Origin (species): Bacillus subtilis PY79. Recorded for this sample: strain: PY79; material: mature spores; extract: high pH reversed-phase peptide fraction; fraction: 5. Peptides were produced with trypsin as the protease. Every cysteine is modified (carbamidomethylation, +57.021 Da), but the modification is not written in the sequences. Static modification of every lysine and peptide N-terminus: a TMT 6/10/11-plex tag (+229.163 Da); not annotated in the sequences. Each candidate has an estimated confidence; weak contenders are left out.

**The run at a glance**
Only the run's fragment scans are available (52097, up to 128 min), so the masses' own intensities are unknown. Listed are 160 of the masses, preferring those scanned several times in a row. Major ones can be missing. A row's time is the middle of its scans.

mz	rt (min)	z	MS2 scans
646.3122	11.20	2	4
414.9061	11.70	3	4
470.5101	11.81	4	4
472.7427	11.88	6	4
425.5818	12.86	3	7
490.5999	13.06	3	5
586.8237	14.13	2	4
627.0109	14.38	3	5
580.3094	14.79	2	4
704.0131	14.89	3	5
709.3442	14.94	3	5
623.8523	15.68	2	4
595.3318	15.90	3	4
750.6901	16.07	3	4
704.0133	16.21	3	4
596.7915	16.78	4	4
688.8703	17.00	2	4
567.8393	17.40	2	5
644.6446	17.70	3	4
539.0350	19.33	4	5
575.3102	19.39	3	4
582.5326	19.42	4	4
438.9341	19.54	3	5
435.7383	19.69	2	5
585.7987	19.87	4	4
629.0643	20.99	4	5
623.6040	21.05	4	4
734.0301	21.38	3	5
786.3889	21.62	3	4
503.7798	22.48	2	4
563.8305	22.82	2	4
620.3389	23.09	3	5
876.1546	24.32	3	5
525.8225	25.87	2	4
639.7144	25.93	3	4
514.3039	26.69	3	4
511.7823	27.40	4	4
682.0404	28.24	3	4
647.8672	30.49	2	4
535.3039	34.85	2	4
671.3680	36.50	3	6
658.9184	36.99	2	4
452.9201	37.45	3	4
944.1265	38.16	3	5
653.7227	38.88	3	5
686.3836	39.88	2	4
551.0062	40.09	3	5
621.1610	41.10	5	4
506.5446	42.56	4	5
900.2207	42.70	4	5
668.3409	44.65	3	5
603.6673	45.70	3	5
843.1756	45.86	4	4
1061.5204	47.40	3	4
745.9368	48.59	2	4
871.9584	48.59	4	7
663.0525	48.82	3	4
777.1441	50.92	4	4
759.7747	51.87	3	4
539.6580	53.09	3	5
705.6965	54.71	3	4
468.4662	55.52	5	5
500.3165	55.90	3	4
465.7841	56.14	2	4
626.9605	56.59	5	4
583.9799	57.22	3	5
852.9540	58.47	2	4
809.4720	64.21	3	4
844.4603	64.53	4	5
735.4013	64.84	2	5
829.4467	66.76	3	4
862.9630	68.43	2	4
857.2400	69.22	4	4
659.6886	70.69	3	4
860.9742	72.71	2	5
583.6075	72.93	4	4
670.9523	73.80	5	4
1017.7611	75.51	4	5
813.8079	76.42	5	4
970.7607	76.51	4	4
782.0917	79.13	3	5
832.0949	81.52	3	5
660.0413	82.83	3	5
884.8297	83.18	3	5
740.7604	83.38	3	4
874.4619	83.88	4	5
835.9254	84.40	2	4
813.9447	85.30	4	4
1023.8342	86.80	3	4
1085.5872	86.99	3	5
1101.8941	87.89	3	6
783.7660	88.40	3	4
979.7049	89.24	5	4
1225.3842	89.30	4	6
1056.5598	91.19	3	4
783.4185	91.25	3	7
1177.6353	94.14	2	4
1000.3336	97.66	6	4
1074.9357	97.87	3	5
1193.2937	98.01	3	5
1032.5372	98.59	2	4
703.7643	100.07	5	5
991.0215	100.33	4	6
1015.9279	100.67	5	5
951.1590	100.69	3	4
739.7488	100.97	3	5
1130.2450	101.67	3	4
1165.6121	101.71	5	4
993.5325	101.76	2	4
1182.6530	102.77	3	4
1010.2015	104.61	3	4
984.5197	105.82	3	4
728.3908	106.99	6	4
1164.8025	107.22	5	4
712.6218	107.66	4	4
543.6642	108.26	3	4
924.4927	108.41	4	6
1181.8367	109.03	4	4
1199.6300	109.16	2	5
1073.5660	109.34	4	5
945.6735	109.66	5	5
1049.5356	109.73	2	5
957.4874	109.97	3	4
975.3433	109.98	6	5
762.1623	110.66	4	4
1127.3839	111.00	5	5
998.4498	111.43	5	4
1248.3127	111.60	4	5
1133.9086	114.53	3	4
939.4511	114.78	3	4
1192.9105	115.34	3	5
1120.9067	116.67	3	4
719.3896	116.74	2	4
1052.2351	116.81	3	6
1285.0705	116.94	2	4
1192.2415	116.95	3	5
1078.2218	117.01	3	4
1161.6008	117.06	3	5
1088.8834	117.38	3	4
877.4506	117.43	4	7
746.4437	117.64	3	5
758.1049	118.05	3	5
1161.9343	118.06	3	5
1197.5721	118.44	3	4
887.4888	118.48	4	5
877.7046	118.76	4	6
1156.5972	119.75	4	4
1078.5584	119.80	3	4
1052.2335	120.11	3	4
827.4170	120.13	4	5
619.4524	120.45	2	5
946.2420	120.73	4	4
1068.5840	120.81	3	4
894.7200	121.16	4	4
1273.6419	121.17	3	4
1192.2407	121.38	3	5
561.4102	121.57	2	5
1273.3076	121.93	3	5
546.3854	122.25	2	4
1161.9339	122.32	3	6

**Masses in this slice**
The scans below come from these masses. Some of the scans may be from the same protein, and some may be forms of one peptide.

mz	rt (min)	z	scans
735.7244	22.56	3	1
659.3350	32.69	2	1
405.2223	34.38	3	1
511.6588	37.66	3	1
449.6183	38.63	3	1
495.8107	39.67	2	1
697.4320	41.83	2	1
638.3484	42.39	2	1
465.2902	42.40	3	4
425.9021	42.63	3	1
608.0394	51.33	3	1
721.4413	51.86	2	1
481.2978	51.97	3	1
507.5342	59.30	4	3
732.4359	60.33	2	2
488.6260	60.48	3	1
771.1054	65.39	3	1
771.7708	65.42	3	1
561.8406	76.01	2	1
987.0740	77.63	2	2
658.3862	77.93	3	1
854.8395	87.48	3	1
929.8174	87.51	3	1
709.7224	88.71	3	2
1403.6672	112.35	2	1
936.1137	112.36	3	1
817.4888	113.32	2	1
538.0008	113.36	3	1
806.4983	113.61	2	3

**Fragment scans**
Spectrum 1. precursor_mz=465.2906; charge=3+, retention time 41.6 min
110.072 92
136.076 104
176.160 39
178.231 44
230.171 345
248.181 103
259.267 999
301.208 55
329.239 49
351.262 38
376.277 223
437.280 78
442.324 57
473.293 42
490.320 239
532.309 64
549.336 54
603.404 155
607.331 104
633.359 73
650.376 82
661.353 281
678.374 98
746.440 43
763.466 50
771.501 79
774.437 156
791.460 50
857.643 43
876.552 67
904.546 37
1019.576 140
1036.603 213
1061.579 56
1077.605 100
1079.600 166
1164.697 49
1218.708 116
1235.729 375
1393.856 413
Ranked matches:
1. YRELINK - 99%
Peaks accounted for:
y1: 376.277
y2: 490.320
y3: 603.404
b2: 549.336
b3: 678.374
b4: 791.460
b5: 904.546
y2-NH3: 473.293
b2-NH3: 532.309
b3-NH3: 661.353
b4-NH3: 774.437
a4: 763.466
a5: 876.552
prec: 1393.856
Y immonium: 136.076
cleaved tag: 230.171

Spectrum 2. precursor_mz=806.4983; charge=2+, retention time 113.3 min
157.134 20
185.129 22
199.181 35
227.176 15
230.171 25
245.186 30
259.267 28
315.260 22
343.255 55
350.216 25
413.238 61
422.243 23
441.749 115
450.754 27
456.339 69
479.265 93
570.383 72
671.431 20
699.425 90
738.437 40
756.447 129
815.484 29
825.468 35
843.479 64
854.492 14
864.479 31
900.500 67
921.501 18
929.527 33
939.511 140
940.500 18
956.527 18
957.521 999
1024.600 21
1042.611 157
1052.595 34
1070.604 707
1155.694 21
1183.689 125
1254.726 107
Ranked matches:
1. IINEGSGGLIAIIL - 99%
Peaks accounted for:
y2: 245.186
y11: 1042.611
b1: 343.255
b2: 456.339
b3: 570.383
b4: 699.425
b5: 756.447
b6: 843.479
b7: 900.500
b8: 957.521
b9: 1070.604
b10: 1183.689
b11: 1254.726
y2-H2O: 227.176
y11-H2O: 1024.600
b5-H2O: 738.437
b6-H2O: 825.468
b8-H2O: 939.511
b8-NH3: 940.500
b9-H2O: 1052.595
a1: 315.260
a4: 671.431
a6: 815.484
a8: 929.527
a10: 1155.694
int(IA-CO): 157.134
int(IA): 185.129
cleaved tag: 230.171

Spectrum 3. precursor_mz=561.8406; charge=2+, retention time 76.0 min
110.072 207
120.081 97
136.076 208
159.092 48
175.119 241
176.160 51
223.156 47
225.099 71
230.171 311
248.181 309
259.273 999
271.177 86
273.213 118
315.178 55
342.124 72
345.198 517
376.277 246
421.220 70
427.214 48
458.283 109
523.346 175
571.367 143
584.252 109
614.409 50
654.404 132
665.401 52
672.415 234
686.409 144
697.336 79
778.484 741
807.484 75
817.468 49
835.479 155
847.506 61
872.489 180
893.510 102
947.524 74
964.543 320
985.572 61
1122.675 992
Ranked matches:
1. N[Deamidated]LLTYLR - 99%
Peaks accounted for:
y1: 175.119
y5: 665.401
y6: 778.484
b1: 345.198
b2: 458.283
b3: 571.367
b4: 672.415
b5: 835.479
y2-NH3: 271.177
b4-H2O: 654.404
b5-H2O: 817.468
a5: 807.484
prec: 1122.675
Y immonium: 136.076
cleaved tag: 230.171

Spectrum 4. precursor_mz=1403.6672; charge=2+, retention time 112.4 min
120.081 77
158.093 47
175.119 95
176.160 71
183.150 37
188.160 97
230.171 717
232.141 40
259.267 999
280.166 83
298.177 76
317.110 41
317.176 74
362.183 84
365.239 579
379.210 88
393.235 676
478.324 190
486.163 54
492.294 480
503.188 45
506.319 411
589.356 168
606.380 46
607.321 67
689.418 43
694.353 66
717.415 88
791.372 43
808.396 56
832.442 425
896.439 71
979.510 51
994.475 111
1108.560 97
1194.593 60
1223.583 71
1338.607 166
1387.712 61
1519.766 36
Ranked matches:
1. YLM[Oxidation]QDFEDDPLSIWNSDIFGR - 99%
Peaks accounted for:
y1: 175.119
y2: 232.141
y3: 379.210
y4: 492.294
y5: 607.321
y6: 694.353
y7: 808.396
y8: 994.475
y10: 1194.593
y13: 1519.766
b1: 393.235
b2: 506.319
b5: 896.439
y1-NH3: 158.093
y3-NH3: 362.183
y7-NH3: 791.372
y12-NH3: 1387.712
b3-CH4SO: 589.356
b4-CH4SO: 717.415
b5-CH4SO: 832.442
b6-CH4SO: 979.510
b7-CH4SO: 1108.560
b8-CH4SO: 1223.583
b9-CH4SO: 1338.607
a1: 365.239
a2: 478.324
int(PLS-H2O): 280.166
int(PLS): 298.177
int(NSD): 317.110
int(WNSD): 503.188
F immonium: 120.081
cleaved tag: 230.171

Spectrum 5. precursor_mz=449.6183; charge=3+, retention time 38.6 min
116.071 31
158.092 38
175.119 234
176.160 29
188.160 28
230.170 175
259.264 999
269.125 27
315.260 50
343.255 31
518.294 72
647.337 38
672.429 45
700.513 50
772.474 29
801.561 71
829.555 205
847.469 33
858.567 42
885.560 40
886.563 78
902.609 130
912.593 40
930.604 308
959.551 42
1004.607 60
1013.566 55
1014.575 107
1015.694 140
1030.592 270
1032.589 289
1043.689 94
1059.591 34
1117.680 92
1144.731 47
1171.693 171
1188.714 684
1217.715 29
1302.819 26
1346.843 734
Ranked matches:
1. LKETLER - 99%
Peaks accounted for:
y1: 175.119
y4: 518.294
y5: 647.337
b1: 343.255
b2: 700.513
b3: 829.555
b4: 930.604
b5: 1043.689
y1-NH3: 158.092
b4-H2O: 912.593
a1: 315.260
a3: 801.561
a4: 902.609
a5: 1015.694
prec: 1346.843
cleaved tag: 230.170

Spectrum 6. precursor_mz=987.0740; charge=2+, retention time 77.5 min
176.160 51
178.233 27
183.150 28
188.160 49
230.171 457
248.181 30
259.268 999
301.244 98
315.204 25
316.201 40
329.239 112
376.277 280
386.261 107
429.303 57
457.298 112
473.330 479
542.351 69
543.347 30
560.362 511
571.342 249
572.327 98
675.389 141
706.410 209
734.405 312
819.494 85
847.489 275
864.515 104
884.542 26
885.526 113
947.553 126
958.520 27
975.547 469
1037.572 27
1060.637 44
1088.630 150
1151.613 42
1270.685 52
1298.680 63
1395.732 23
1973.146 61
Ranked matches:
1. VGANYLQLPIN[Deamidated]SPK - 99%
Peaks accounted for:
y1: 376.277
y2: 473.330
y3: 560.362
y4: 675.389
y6: 885.526
b1: 329.239
b2: 386.261
b3: 457.298
b4: 571.342
b5: 734.405
b6: 847.489
b7: 975.547
b8: 1088.630
y3-H2O: 542.351
b7-NH3: 958.520
a1: 301.244
a3: 429.303
a4: 543.347
a5: 706.410
a6: 819.494
a7: 947.553
a8: 1060.637
prec: 1973.146
cleaved tag: 230.171

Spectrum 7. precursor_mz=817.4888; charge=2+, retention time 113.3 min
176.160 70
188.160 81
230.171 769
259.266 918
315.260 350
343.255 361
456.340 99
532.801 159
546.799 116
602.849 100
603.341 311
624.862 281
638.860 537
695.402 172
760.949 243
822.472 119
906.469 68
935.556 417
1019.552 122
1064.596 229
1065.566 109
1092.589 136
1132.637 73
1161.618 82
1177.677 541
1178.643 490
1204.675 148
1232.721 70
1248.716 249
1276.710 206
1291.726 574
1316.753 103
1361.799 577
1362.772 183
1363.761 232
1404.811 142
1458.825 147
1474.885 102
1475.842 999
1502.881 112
Ranked matches:
1. IINEGSGGLIAIIL with a sodium ion in place of a proton (+21.982 Da) (unlocalised) - 40%
2. something else - 60%
Peaks accounted for:
y11: 1064.596
y12: 1178.643
y13: 1291.726
b1: 343.255
b2: 456.340
b9: 1092.589
b11: 1276.710
b13: 1502.881
y12-NH3: 1161.618
a1: 315.260
a11: 1248.716
a13: 1474.885
cleaved tag: 230.171

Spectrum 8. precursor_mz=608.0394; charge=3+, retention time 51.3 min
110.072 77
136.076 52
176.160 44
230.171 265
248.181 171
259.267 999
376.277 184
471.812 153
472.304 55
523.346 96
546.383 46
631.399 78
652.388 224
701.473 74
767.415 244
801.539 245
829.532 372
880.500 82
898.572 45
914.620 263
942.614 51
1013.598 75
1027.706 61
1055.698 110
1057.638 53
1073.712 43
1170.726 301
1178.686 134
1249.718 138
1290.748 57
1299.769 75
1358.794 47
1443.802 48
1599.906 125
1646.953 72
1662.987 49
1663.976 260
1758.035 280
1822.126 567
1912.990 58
Ranked matches:
1. KNQLIN[Deamidated]EFK - 99%
Peaks accounted for:
y1: 376.277
y2: 523.346
y3: 652.388
y4: 767.415
y5: 880.500
b2: 701.473
b3: 829.532
b4: 942.614
b4++: 471.812
b5: 1055.698
b6: 1170.726
b7: 1299.769
a3: 801.539
a4: 914.620
a5: 1027.706
cleaved tag: 230.171

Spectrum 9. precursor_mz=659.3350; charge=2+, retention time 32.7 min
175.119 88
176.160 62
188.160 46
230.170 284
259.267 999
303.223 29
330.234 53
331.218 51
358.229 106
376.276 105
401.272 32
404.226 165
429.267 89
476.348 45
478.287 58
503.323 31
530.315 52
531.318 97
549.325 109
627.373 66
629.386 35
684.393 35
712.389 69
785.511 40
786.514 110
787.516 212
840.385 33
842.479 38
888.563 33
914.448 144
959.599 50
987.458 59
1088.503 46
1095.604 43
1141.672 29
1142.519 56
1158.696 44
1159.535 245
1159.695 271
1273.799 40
Ranked matches:
1. TFAYSDTQR - 99%
Peaks accounted for:
y1: 175.119
y3: 404.226
y7: 840.385
y8: 987.458
b1: 331.218
b2: 478.287
b3: 549.325
b4: 712.389
b6: 914.448
b3-H2O: 531.318
a1: 303.223
a4: 684.393
cleaved tag: 230.170

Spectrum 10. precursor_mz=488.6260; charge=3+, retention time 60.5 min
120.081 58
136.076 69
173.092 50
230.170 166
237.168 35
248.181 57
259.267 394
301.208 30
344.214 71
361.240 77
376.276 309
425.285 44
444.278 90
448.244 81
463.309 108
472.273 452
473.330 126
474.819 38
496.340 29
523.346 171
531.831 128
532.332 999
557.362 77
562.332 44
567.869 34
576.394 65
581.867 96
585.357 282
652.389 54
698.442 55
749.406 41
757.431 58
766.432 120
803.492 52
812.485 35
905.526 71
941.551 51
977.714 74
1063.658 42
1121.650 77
Relative to scan 8, the neutral mass is about 358.24 Da lighter. The peaks in common include scan 8's y1, y2 and y3. Shifted by that mass: scan 8's b6 to 812.485 (b5 here).
Ranked matches:
1. NQLINEFK - 99%
Peaks accounted for:
y1: 376.276
y2: 523.346
y3: 652.389
y4: 766.432
b1: 344.214
b2: 472.273
b3: 585.357
b4: 698.442
b5: 812.485
y4-NH3: 749.406
a2: 444.278
a3: 557.362
F immonium: 120.081
cleaved tag: 230.170

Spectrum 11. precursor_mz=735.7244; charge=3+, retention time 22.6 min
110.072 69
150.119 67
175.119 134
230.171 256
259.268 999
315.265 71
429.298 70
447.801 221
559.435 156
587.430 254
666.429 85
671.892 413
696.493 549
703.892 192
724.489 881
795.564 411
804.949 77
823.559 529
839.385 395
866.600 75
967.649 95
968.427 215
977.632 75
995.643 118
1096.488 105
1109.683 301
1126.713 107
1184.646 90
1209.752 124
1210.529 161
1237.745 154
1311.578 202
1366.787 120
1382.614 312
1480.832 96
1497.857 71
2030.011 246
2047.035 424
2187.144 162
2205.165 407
Ranked matches:
1. KHVATNQEGGQMQYR - 99%
Peaks accounted for:
y1: 175.119
y7: 839.385
y8: 968.427
y9: 1096.488
y10: 1210.529
y11: 1311.578
y12: 1382.614
b1: 587.430
b2: 724.489
b3: 823.559
b4++: 447.801
b5: 995.643
b6: 1109.683
b7: 1237.745
b8: 1366.787
b10: 1480.832
b11++: 804.949
b5-H2O: 977.632
b9-NH3++: 703.892
a1: 559.435
a2: 696.493
a3: 795.564
a5: 967.649
a7: 1209.752
prec: 2205.165
H immonium: 110.072
cleaved tag: 230.171

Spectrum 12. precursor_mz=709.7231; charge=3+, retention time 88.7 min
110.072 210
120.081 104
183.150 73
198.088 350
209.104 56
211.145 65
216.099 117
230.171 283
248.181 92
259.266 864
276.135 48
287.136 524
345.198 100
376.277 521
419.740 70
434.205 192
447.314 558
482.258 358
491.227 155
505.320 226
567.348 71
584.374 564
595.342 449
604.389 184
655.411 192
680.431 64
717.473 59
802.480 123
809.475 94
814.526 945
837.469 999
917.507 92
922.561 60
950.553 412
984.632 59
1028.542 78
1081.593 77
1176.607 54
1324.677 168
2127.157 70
Ranked matches:
1. DHLLELMQDFAHAK picked at isotope +1 - 99%
Peaks accounted for:
y1: 376.277
y2: 447.314
y3: 584.374
y4: 655.411
y5: 802.480
y6: 917.507
y8: 1176.607
b1: 345.198
b2: 482.258
b3: 595.342
b5: 837.469
b6: 950.553
b7: 1081.593
b9: 1324.677
y7-NH3: 1028.542
a3: 567.348
a5: 809.475
a6: 922.561
int(AH): 209.104
H immonium: 110.072
F immonium: 120.081
cleaved tag: 230.171

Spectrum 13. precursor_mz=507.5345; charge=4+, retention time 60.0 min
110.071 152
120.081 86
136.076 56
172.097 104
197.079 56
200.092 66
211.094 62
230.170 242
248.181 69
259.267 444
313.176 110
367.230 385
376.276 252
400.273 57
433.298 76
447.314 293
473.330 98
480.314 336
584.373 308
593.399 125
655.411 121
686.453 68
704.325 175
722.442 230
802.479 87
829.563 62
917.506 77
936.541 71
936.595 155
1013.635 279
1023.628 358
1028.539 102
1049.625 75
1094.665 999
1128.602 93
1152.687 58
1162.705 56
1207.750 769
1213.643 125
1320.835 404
Ranked matches:
1. HLLELM[Oxidation]QDFAHAK - 99%
Peaks accounted for:
y1: 376.276
y2: 447.314
y3: 584.373
y4: 655.411
y5: 802.479
y6: 917.506
b1: 367.230
b2: 480.314
b3: 593.399
b4: 722.442
y7-NH3: 1028.539
y8-CH4SO: 1128.602
H immonium: 110.071
F immonium: 120.081
cleaved tag: 230.170

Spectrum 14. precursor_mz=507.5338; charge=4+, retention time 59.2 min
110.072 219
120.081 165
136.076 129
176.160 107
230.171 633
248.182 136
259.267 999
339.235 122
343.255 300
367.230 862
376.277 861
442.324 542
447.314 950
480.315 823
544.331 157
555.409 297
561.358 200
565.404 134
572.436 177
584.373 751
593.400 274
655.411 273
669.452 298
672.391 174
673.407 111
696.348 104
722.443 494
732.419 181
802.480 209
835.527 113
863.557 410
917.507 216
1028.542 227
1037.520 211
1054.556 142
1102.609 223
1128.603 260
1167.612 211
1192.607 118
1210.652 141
The same precursor as scan 13. The peaks in common include that scan's b3, b4, y1, y2, y3, y4, y5 and y6.
Ranked matches:
1. HLLELM[Oxidation]QDFAHAK - 99%
Peaks accounted for:
y1: 376.277
y2: 447.314
y3: 584.373
y4: 655.411
y5: 802.480
y6: 917.507
y8: 1192.607
b1: 367.230
b2: 480.315
b3: 593.400
b4: 722.443
b5: 835.527
y7-NH3: 1028.542
y8-CH4SO: 1128.603
a1: 339.235
a3: 565.404
H immonium: 110.072
F immonium: 120.081
cleaved tag: 230.171

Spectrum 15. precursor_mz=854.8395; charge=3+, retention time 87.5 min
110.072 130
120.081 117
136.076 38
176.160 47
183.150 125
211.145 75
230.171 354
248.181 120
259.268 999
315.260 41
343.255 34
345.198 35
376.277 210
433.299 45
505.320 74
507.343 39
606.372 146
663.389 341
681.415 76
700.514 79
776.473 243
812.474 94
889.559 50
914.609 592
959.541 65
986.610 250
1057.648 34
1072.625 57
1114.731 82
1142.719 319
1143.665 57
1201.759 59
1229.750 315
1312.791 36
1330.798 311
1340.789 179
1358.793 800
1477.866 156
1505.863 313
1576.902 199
Ranked matches:
1. IKVDVESEFAPIIGTEK - 99%
Peaks accounted for:
y1: 376.277
y2: 505.320
y3: 606.372
y4: 663.389
y5: 776.473
y6: 889.559
y7: 986.610
y8: 1057.648
b1: 343.255
b2: 700.514
b4: 914.609
b5++: 507.343
b6: 1142.719
b7: 1229.750
b8: 1358.793
b9: 1505.863
b10: 1576.902
b8-H2O: 1340.789
a1: 315.260
a6: 1114.731
a7: 1201.759
a8: 1330.798
a9: 1477.866
int(PI-CO): 183.150
int(PI): 211.145
F immonium: 120.081
cleaved tag: 230.171

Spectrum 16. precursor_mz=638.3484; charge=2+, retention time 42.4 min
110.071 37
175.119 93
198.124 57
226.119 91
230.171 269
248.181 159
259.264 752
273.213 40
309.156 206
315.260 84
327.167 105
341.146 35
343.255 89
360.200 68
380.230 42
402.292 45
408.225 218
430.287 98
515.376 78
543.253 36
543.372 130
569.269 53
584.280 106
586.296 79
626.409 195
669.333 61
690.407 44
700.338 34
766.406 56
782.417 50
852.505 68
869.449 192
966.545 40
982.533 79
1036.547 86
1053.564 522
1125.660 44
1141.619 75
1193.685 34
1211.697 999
Ranked matches:
1. LSLM[Oxidation]PENAR - 99%
Peaks accounted for:
y1: 175.119
y3: 360.200
y5: 586.296
b1: 343.255
b2: 430.287
b3: 543.372
b4: 690.407
y5-NH3: 569.269
y6-CH4SO: 669.333
y7-CH4SO: 782.417
y8-CH4SO: 869.449
b4-CH4SO: 626.409
b6-CH4SO: 852.505
b7-CH4SO: 966.545
a1: 315.260
a2: 402.292
a3: 515.376
cleaved tag: 230.171

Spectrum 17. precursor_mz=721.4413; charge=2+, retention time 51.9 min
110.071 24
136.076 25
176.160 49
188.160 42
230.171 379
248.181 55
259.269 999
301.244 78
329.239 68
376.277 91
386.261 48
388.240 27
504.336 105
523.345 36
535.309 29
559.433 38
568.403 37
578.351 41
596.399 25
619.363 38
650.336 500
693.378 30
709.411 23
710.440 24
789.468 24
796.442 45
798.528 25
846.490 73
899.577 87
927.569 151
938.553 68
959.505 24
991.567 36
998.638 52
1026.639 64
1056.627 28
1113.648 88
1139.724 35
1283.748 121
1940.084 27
Ranked matches:
1. VGPIGGIDQK - 99%
Peaks accounted for:
y1: 376.277
y2: 504.336
y3: 619.363
y5: 789.468
y6: 846.490
y8: 1056.627
y9: 1113.648
b1: 329.239
b2: 386.261
b4: 596.399
b6: 710.440
b8: 938.553
a1: 301.244
a4: 568.403
cleaved tag: 230.171

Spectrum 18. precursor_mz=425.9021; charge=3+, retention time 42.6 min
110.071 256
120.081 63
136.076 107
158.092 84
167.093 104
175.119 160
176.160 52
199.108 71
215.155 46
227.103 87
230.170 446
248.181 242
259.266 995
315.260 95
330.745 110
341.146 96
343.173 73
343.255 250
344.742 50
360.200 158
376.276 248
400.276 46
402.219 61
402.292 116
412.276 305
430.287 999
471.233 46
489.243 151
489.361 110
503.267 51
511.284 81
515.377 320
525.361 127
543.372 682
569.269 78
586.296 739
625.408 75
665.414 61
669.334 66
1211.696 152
The same neutral mass as scan 16, in a different charge state and at about the same time. Shared peaks include that scan's b1, b2, b3, y1, y3 and y5.
Ranked matches:
1. LSLM[Oxidation]PENAR - 99%
Peaks accounted for:
y1: 175.119
y3: 360.200
y4: 489.243
y5: 586.296
b1: 343.255
b2: 430.287
b3: 543.372
y1-NH3: 158.092
y3-NH3: 343.173
y4-H2O: 471.233
y5-NH3: 569.269
y6-CH4SO: 669.334
b2-H2O: 412.276
b3-H2O: 525.361
a1: 315.260
a2: 402.292
a3: 515.377
int(PE-CO): 199.108
int(PE): 227.103
int(PEN): 341.146
cleaved tag: 230.170

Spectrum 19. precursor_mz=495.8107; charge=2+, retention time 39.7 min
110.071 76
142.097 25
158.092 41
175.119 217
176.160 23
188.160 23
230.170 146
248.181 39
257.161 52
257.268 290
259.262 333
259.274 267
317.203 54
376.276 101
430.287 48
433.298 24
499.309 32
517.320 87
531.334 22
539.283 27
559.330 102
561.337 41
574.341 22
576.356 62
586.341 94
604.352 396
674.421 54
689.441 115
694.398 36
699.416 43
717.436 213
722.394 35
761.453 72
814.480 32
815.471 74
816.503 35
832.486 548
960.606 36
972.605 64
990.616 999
Ranked matches:
1. SLSSIVR - 99%
Peaks accounted for:
y1: 175.119
y5: 561.337
y6: 674.421
b1: 317.203
b2: 430.287
b3: 517.320
b4: 604.352
b5: 717.436
b6: 816.503
y1-NH3: 158.092
y2-NH3: 257.161
b3-H2O: 499.309
b4-H2O: 586.341
a4: 576.356
a5: 689.441
prec: 990.616
cleaved tag: 230.170

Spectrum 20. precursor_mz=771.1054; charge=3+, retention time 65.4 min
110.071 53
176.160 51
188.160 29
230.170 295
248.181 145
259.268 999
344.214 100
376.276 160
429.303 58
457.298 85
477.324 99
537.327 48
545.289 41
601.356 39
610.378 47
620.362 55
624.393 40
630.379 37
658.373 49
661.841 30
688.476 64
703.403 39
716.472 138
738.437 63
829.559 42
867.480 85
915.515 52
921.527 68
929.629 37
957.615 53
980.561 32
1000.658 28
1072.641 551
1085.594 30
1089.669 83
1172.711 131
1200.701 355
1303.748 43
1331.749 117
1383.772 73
Ranked matches:
1. KEIQDQMIENFTK - 99%
Peaks accounted for:
y1: 376.276
y2: 477.324
y3: 624.393
y4: 738.437
y5: 867.480
y6: 980.561
b2: 716.472
b3: 829.559
b4: 957.615
b5: 1072.641
b6: 1200.701
b7: 1331.749
a2: 688.476
a6: 1172.711
a7: 1303.748
cleaved tag: 230.170

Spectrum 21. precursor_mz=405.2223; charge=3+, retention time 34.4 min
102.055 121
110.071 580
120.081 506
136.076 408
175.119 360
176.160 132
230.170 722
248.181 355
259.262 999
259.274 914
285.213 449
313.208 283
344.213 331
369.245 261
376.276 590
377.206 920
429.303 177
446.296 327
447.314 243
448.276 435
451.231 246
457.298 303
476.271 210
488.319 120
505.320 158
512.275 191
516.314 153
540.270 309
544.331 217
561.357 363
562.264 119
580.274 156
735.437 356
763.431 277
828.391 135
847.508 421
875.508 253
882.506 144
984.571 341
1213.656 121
Ranked matches:
1. RFTEFER - 90%
Peaks accounted for:
y1: 175.119
y3: 451.231
y4: 580.274
y6: 828.391
b4: 763.431
y4-H2O: 562.264
b2-NH3: 516.314
a4: 735.437
prec: 1213.656
E immonium: 102.055
F immonium: 120.081
cleaved tag: 230.170

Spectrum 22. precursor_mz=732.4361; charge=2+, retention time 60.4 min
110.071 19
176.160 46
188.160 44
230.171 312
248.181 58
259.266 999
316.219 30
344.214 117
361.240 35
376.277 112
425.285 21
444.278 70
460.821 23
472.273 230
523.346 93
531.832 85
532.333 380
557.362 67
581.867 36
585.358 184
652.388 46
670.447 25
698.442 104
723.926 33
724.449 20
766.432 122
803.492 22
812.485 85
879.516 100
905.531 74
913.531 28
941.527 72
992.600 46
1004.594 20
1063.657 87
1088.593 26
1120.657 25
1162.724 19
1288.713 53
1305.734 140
The same neutral mass as scan 10, in a different charge state and at about the same time. The peaks in common include that scan's b2, b3, b4, b5, y1, y2, y3 and y4.
Ranked matches:
1. NQLINEFK - 99%
Peaks accounted for:
y1: 376.277
y2: 523.346
y3: 652.388
y4: 766.432
y5: 879.516
y6: 992.600
y7: 1120.657
b1: 344.214
b2: 472.273
b3: 585.358
b4: 698.442
b5: 812.485
b6: 941.527
b7: 1088.593
a1: 316.219
a2: 444.278
a3: 557.362
a4: 670.447
a6: 913.531
prec-NH3++: 723.926
cleaved tag: 230.171

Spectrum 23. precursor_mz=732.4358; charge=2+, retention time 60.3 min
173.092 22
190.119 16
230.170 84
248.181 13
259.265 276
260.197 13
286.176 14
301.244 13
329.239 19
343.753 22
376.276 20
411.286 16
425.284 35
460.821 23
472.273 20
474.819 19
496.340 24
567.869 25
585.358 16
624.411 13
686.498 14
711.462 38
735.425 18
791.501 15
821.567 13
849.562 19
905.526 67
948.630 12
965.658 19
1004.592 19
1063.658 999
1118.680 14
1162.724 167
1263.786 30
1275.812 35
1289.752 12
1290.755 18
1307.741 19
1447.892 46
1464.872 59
The same precursor as scan 22 and at about the same time. Recurring here: that scan's b2, b3 and y1.
Ranked matches:
1. NQLINEFK - 90%
Peaks accounted for:
y1: 376.276
b2: 472.273
b3: 585.358
cleaved tag: 230.170

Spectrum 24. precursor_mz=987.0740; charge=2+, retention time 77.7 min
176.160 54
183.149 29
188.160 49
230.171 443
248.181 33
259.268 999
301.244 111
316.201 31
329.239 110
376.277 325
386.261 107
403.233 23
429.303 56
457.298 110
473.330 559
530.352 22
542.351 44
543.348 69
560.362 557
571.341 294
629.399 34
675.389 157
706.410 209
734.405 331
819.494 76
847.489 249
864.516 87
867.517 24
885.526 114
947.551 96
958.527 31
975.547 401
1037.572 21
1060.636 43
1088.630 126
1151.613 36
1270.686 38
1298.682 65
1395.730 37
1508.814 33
The same precursor as scan 6 and at about the same time. Recurring here: scan 6's b6, b7, b8, y1, y2, y3, y4 and y6.
Ranked matches:
1. VGANYLQLPIN[Deamidated]SPK - 99%
Peaks accounted for:
y1: 376.277
y2: 473.330
y3: 560.362
y4: 675.389
y6: 885.526
b1: 329.239
b2: 386.261
b3: 457.298
b4: 571.341
b5: 734.405
b6: 847.489
b7: 975.547
b8: 1088.630
y3-H2O: 542.351
y6-H2O: 867.517
b7-NH3: 958.527
a1: 301.244
a3: 429.303
a4: 543.348
a5: 706.410
a6: 819.494
a7: 947.551
a8: 1060.636
cleaved tag: 230.171

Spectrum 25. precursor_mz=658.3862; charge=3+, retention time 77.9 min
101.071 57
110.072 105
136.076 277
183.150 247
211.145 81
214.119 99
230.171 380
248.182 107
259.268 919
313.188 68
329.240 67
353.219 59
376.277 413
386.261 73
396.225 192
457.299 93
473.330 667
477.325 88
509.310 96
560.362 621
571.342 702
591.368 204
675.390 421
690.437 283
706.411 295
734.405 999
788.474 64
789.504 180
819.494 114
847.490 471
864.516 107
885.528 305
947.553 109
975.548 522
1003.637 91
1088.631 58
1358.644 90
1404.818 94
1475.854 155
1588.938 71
Same neutral mass as scan 6, in a different charge state and at about the same time. Recurring here: scan 6's b6, b7, b8, y1, y2, y3, y4 and y6.
Ranked matches:
1. VGANYLQLPIN[Deamidated]SPK - 99%
Peaks accounted for:
y1: 376.277
y2: 473.330
y3: 560.362
y4: 675.390
y5: 788.474
y6: 885.528
b1: 329.240
b2: 386.261
b3: 457.299
b4: 571.342
b5: 734.405
b6: 847.490
b7: 975.548
b8: 1088.631
a5: 706.411
a6: 819.494
a7: 947.553
int(LP-CO): 183.150
int(LP): 211.145
Q immonium: 101.071
Y immonium: 136.076
cleaved tag: 230.171

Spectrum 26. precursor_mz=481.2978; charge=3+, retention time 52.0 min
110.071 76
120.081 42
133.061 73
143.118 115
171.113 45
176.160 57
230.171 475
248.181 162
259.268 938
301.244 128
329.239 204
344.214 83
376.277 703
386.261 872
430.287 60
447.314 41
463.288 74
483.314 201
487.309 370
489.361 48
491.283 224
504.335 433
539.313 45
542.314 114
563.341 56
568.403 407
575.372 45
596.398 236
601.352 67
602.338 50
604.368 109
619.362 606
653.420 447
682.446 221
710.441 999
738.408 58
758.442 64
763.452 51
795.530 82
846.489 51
Same neutral mass as scan 17, in a different charge state and at about the same time. The peaks in common include scan 17's b1, b2, b4, b6, y1, y2, y3 and y6.
Ranked matches:
1. VGPIGGIDQK - 99%
Peaks accounted for:
y1: 376.277
y2: 504.335
y3: 619.362
y6: 846.489
b1: 329.239
b2: 386.261
b3: 483.314
b4: 596.398
b5: 653.420
b6: 710.441
y2-NH3: 487.309
y3-H2O: 601.352
y3-NH3: 602.338
a1: 301.244
a4: 568.403
a6: 682.446
int(IG-CO): 143.118
int(IG): 171.113
cleaved tag: 230.171

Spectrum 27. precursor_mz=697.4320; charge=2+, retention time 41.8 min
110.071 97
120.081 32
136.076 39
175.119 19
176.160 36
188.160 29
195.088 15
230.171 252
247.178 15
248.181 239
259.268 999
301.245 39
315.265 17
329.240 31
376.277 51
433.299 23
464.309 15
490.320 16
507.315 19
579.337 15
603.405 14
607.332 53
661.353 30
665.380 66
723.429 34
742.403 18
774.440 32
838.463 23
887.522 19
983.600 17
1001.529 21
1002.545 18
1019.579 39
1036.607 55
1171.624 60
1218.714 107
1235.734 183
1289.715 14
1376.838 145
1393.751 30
Same neutral mass as scan 1, in a different charge state and at about the same time. Shared peaks include that scan's y1, y2 and y3.
Ranked matches:
1. YRELINK - 90%
Peaks accounted for:
y1: 376.277
y2: 490.320
y3: 603.405
b3-NH3: 661.353
b4-NH3: 774.440
b5-NH3: 887.522
Y immonium: 136.076
cleaved tag: 230.171

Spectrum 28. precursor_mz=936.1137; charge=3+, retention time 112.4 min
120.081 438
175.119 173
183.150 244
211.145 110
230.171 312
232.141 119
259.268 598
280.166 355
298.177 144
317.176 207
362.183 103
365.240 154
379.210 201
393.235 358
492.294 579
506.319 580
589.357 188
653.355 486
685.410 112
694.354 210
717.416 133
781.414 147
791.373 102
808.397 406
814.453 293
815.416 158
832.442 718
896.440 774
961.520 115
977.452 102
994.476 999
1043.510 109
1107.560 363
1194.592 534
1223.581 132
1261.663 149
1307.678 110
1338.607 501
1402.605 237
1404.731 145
The same neutral mass as scan 4, at another charge and at about the same time. The peaks in common include that scan's y1, y2, y3, y4, y6, y7, y8 and y10.
Ranked matches:
1. YLM[Oxidation]QDFEDDPLSIWNSDIFGR - 99%
Peaks accounted for:
y1: 175.119
y2: 232.141
y3: 379.210
y4: 492.294
y6: 694.354
y7: 808.397
y8: 994.476
y9: 1107.560
y10: 1194.592
y11: 1307.678
y12: 1404.731
b1: 393.235
b2: 506.319
b3: 653.355
b4: 781.414
b5: 896.440
b6: 1043.510
b9: 1402.605
y3-NH3: 362.183
y7-NH3: 791.373
y8-NH3: 977.452
b3-CH4SO: 589.357
b4-CH4SO: 717.416
b5-CH4SO: 832.442
b8-CH4SO: 1223.581
b9-CH4SO: 1338.607
a1: 365.240
int(PL-CO): 183.150
int(PL): 211.145
int(PLS-H2O): 280.166
int(PLS): 298.177
F immonium: 120.081
cleaved tag: 230.171

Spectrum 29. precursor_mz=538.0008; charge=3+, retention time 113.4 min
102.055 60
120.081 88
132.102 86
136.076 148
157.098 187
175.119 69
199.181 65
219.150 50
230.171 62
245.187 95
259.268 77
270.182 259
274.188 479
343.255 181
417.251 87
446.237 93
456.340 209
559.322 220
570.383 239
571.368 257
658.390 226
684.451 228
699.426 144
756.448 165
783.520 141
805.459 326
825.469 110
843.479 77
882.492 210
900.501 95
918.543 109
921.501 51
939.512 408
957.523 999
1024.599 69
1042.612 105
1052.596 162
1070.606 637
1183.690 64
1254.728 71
The same neutral mass as scan 2, at another charge and at about the same time. The peaks in common include that scan's b6, b7, b8, b9, b10, b11, y2 and y11.
Ranked matches:
1. IINEGSGGLIAIIL - 99%
Peaks accounted for:
y1: 132.102
y2: 245.187
y11: 1042.612
b1: 343.255
b2: 456.340
b3: 570.383
b4: 699.426
b5: 756.448
b6: 843.479
b7: 900.501
b8: 957.523
b9: 1070.606
b10: 1183.690
b11: 1254.728
y11-H2O: 1024.599
b6-H2O: 825.469
b7-H2O: 882.492
b8-H2O: 939.512
b9-H2O: 1052.596
E immonium: 102.055
cleaved tag: 230.171

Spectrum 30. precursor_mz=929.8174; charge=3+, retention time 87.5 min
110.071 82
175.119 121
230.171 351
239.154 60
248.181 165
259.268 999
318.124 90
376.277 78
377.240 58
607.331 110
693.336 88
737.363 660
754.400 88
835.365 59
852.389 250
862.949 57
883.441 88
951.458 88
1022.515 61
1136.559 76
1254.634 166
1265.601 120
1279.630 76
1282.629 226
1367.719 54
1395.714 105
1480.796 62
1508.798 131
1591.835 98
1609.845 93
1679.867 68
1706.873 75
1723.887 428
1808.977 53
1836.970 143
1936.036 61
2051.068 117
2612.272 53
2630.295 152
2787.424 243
Ranked matches:
1. FTEFERNELITNLVN[Deamidated]TLSTCR - 99%
Peaks accounted for:
y1: 175.119
y6: 737.363
y7: 852.389
y8: 951.458
y11: 1279.630
b1: 377.240
b3: 607.331
b4: 754.400
b5: 883.441
b8: 1282.629
b9: 1395.714
b10: 1508.798
b11: 1609.845
b12: 1723.887
b13: 1836.970
b14: 1936.036
b15: 2051.068
y2-NH3: 318.124
y7-NH3: 835.365
b6-NH3: 1022.515
b7-NH3: 1136.559
b8-NH3: 1265.601
b11-H2O: 1591.835
b12-NH3: 1706.873
a8: 1254.634
a9: 1367.719
a10: 1480.796
a13: 1808.977
prec: 2787.424
cleaved tag: 230.171

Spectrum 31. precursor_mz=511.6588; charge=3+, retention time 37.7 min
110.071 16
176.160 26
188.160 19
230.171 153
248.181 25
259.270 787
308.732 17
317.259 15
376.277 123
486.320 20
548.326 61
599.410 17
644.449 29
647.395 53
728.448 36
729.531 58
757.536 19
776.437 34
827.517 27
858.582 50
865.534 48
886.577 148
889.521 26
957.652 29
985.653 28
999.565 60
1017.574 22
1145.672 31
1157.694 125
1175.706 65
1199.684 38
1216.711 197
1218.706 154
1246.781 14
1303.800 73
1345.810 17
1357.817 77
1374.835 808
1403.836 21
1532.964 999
Ranked matches:
1. GKIEVGDK - 99%
Peaks accounted for:
y1: 376.277
y3: 548.326
y4: 647.395
y5: 776.437
y6: 889.521
y7: 1246.781
b2: 644.449
b3: 757.536
b4: 886.577
b5: 985.653
b7: 1157.694
a4: 858.582
a5: 957.652
prec: 1532.964
cleaved tag: 230.171

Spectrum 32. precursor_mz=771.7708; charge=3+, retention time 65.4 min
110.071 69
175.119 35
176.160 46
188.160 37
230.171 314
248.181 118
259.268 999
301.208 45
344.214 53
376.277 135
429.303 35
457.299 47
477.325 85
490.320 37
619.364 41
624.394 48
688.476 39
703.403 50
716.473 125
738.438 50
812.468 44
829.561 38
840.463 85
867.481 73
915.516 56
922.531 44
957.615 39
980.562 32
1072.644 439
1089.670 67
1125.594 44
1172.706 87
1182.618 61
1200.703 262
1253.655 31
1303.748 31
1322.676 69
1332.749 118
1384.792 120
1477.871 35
Ranked matches:
1. KEIQDQMIENFTK picked at isotope +2 - 99%
Peaks accounted for:
y1: 376.277
y2: 477.325
y3: 624.394
y4: 738.438
y5: 867.481
y6: 980.562
b2: 716.473
b3: 829.561
b4: 957.615
b5: 1072.644
b6: 1200.703
a2: 688.476
a6: 1172.706
cleaved tag: 230.171

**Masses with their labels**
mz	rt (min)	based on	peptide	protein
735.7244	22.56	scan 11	KHVATNQEGGQMQYR	katX
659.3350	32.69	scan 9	TFAYSDTQR	katX
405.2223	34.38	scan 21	RFTEFER	katX
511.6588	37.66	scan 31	GKIEVGDK	ylbL
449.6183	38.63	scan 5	LKETLER	spoIVA
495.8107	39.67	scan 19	SLSSIVR	spoIVA
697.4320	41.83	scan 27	YRELINK	rpsO
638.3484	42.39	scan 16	LSLM[Oxidation]PENAR	spoIVA
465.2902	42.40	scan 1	YRELINK	rpsO
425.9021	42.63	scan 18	LSLM[Oxidation]PENAR	spoIVA
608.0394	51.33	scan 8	KNQLIN[Deamidated]EFK	rpsO
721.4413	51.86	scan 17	VGPIGGIDQK	ylbL
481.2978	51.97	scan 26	VGPIGGIDQK	ylbL
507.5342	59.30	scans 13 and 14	HLLELM[Oxidation]QDFAHAK	spoIVA
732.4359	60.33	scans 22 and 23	NQLINEFK	rpsO
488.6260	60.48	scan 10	NQLINEFK	rpsO
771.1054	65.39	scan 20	KEIQDQMIENFTK	katX
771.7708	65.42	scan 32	KEIQDQMIENFTK picked at isotope +2	katX
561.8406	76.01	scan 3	N[Deamidated]LLTYLR	rpsO
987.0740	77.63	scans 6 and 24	VGANYLQLPIN[Deamidated]SPK	katX
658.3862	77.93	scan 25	VGANYLQLPIN[Deamidated]SPK	katX
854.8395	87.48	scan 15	IKVDVESEFAPIIGTEK	spoIVA
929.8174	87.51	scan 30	FTEFERNELITNLVN[Deamidated]TLSTCR	katX
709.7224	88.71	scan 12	DHLLELMQDFAHAK picked at isotope +1	spoIVA
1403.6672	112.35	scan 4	YLM[Oxidation]QDFEDDPLSIWNSDIFGR	spoIVA
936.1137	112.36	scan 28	YLM[Oxidation]QDFEDDPLSIWNSDIFGR	spoIVA
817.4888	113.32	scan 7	IINEGSGGLIAIIL, carrying a sodium ion in place of a proton (+21.982 Da) at an undetermined site (only a guess)	spoIVA, if the peptide is right
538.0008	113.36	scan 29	IINEGSGGLIAIIL	spoIVA
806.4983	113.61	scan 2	IINEGSGGLIAIIL	spoIVA

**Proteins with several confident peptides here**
- Scans 1, 3, 8, 10, 22, 23 and 27: 4 peptides of Small ribosomal subunit protein uS15 (rpsO, P21473). These scans cover residues 8-16, 65-71 and 78-84 of its 89 residues.
- Scans 2, 4, 5, 12, 13, 14, 15, 16, 18, 19, 28 and 29: 8 peptides of Stage IV sporulation protein A (spoIVA, P35149). These scans cover residues 334-347, 403-419, 427-454, 461-469 and 472-492 of its 492 residues. Scan 7 may belong here too.
- Scans 6, 9, 11, 20, 21, 24, 25, 30 and 32: 6 peptides of Catalase X (katX, P94377). These scans cover residues 368-376, 379-407 and 466-500 of its 547 residues.
- Scans 17, 26 and 31: 2 peptides of Uncharacterized protein YlbL (ylbL, O34470). These scans cover residues 143-150 and 270-279 of its 341 residues.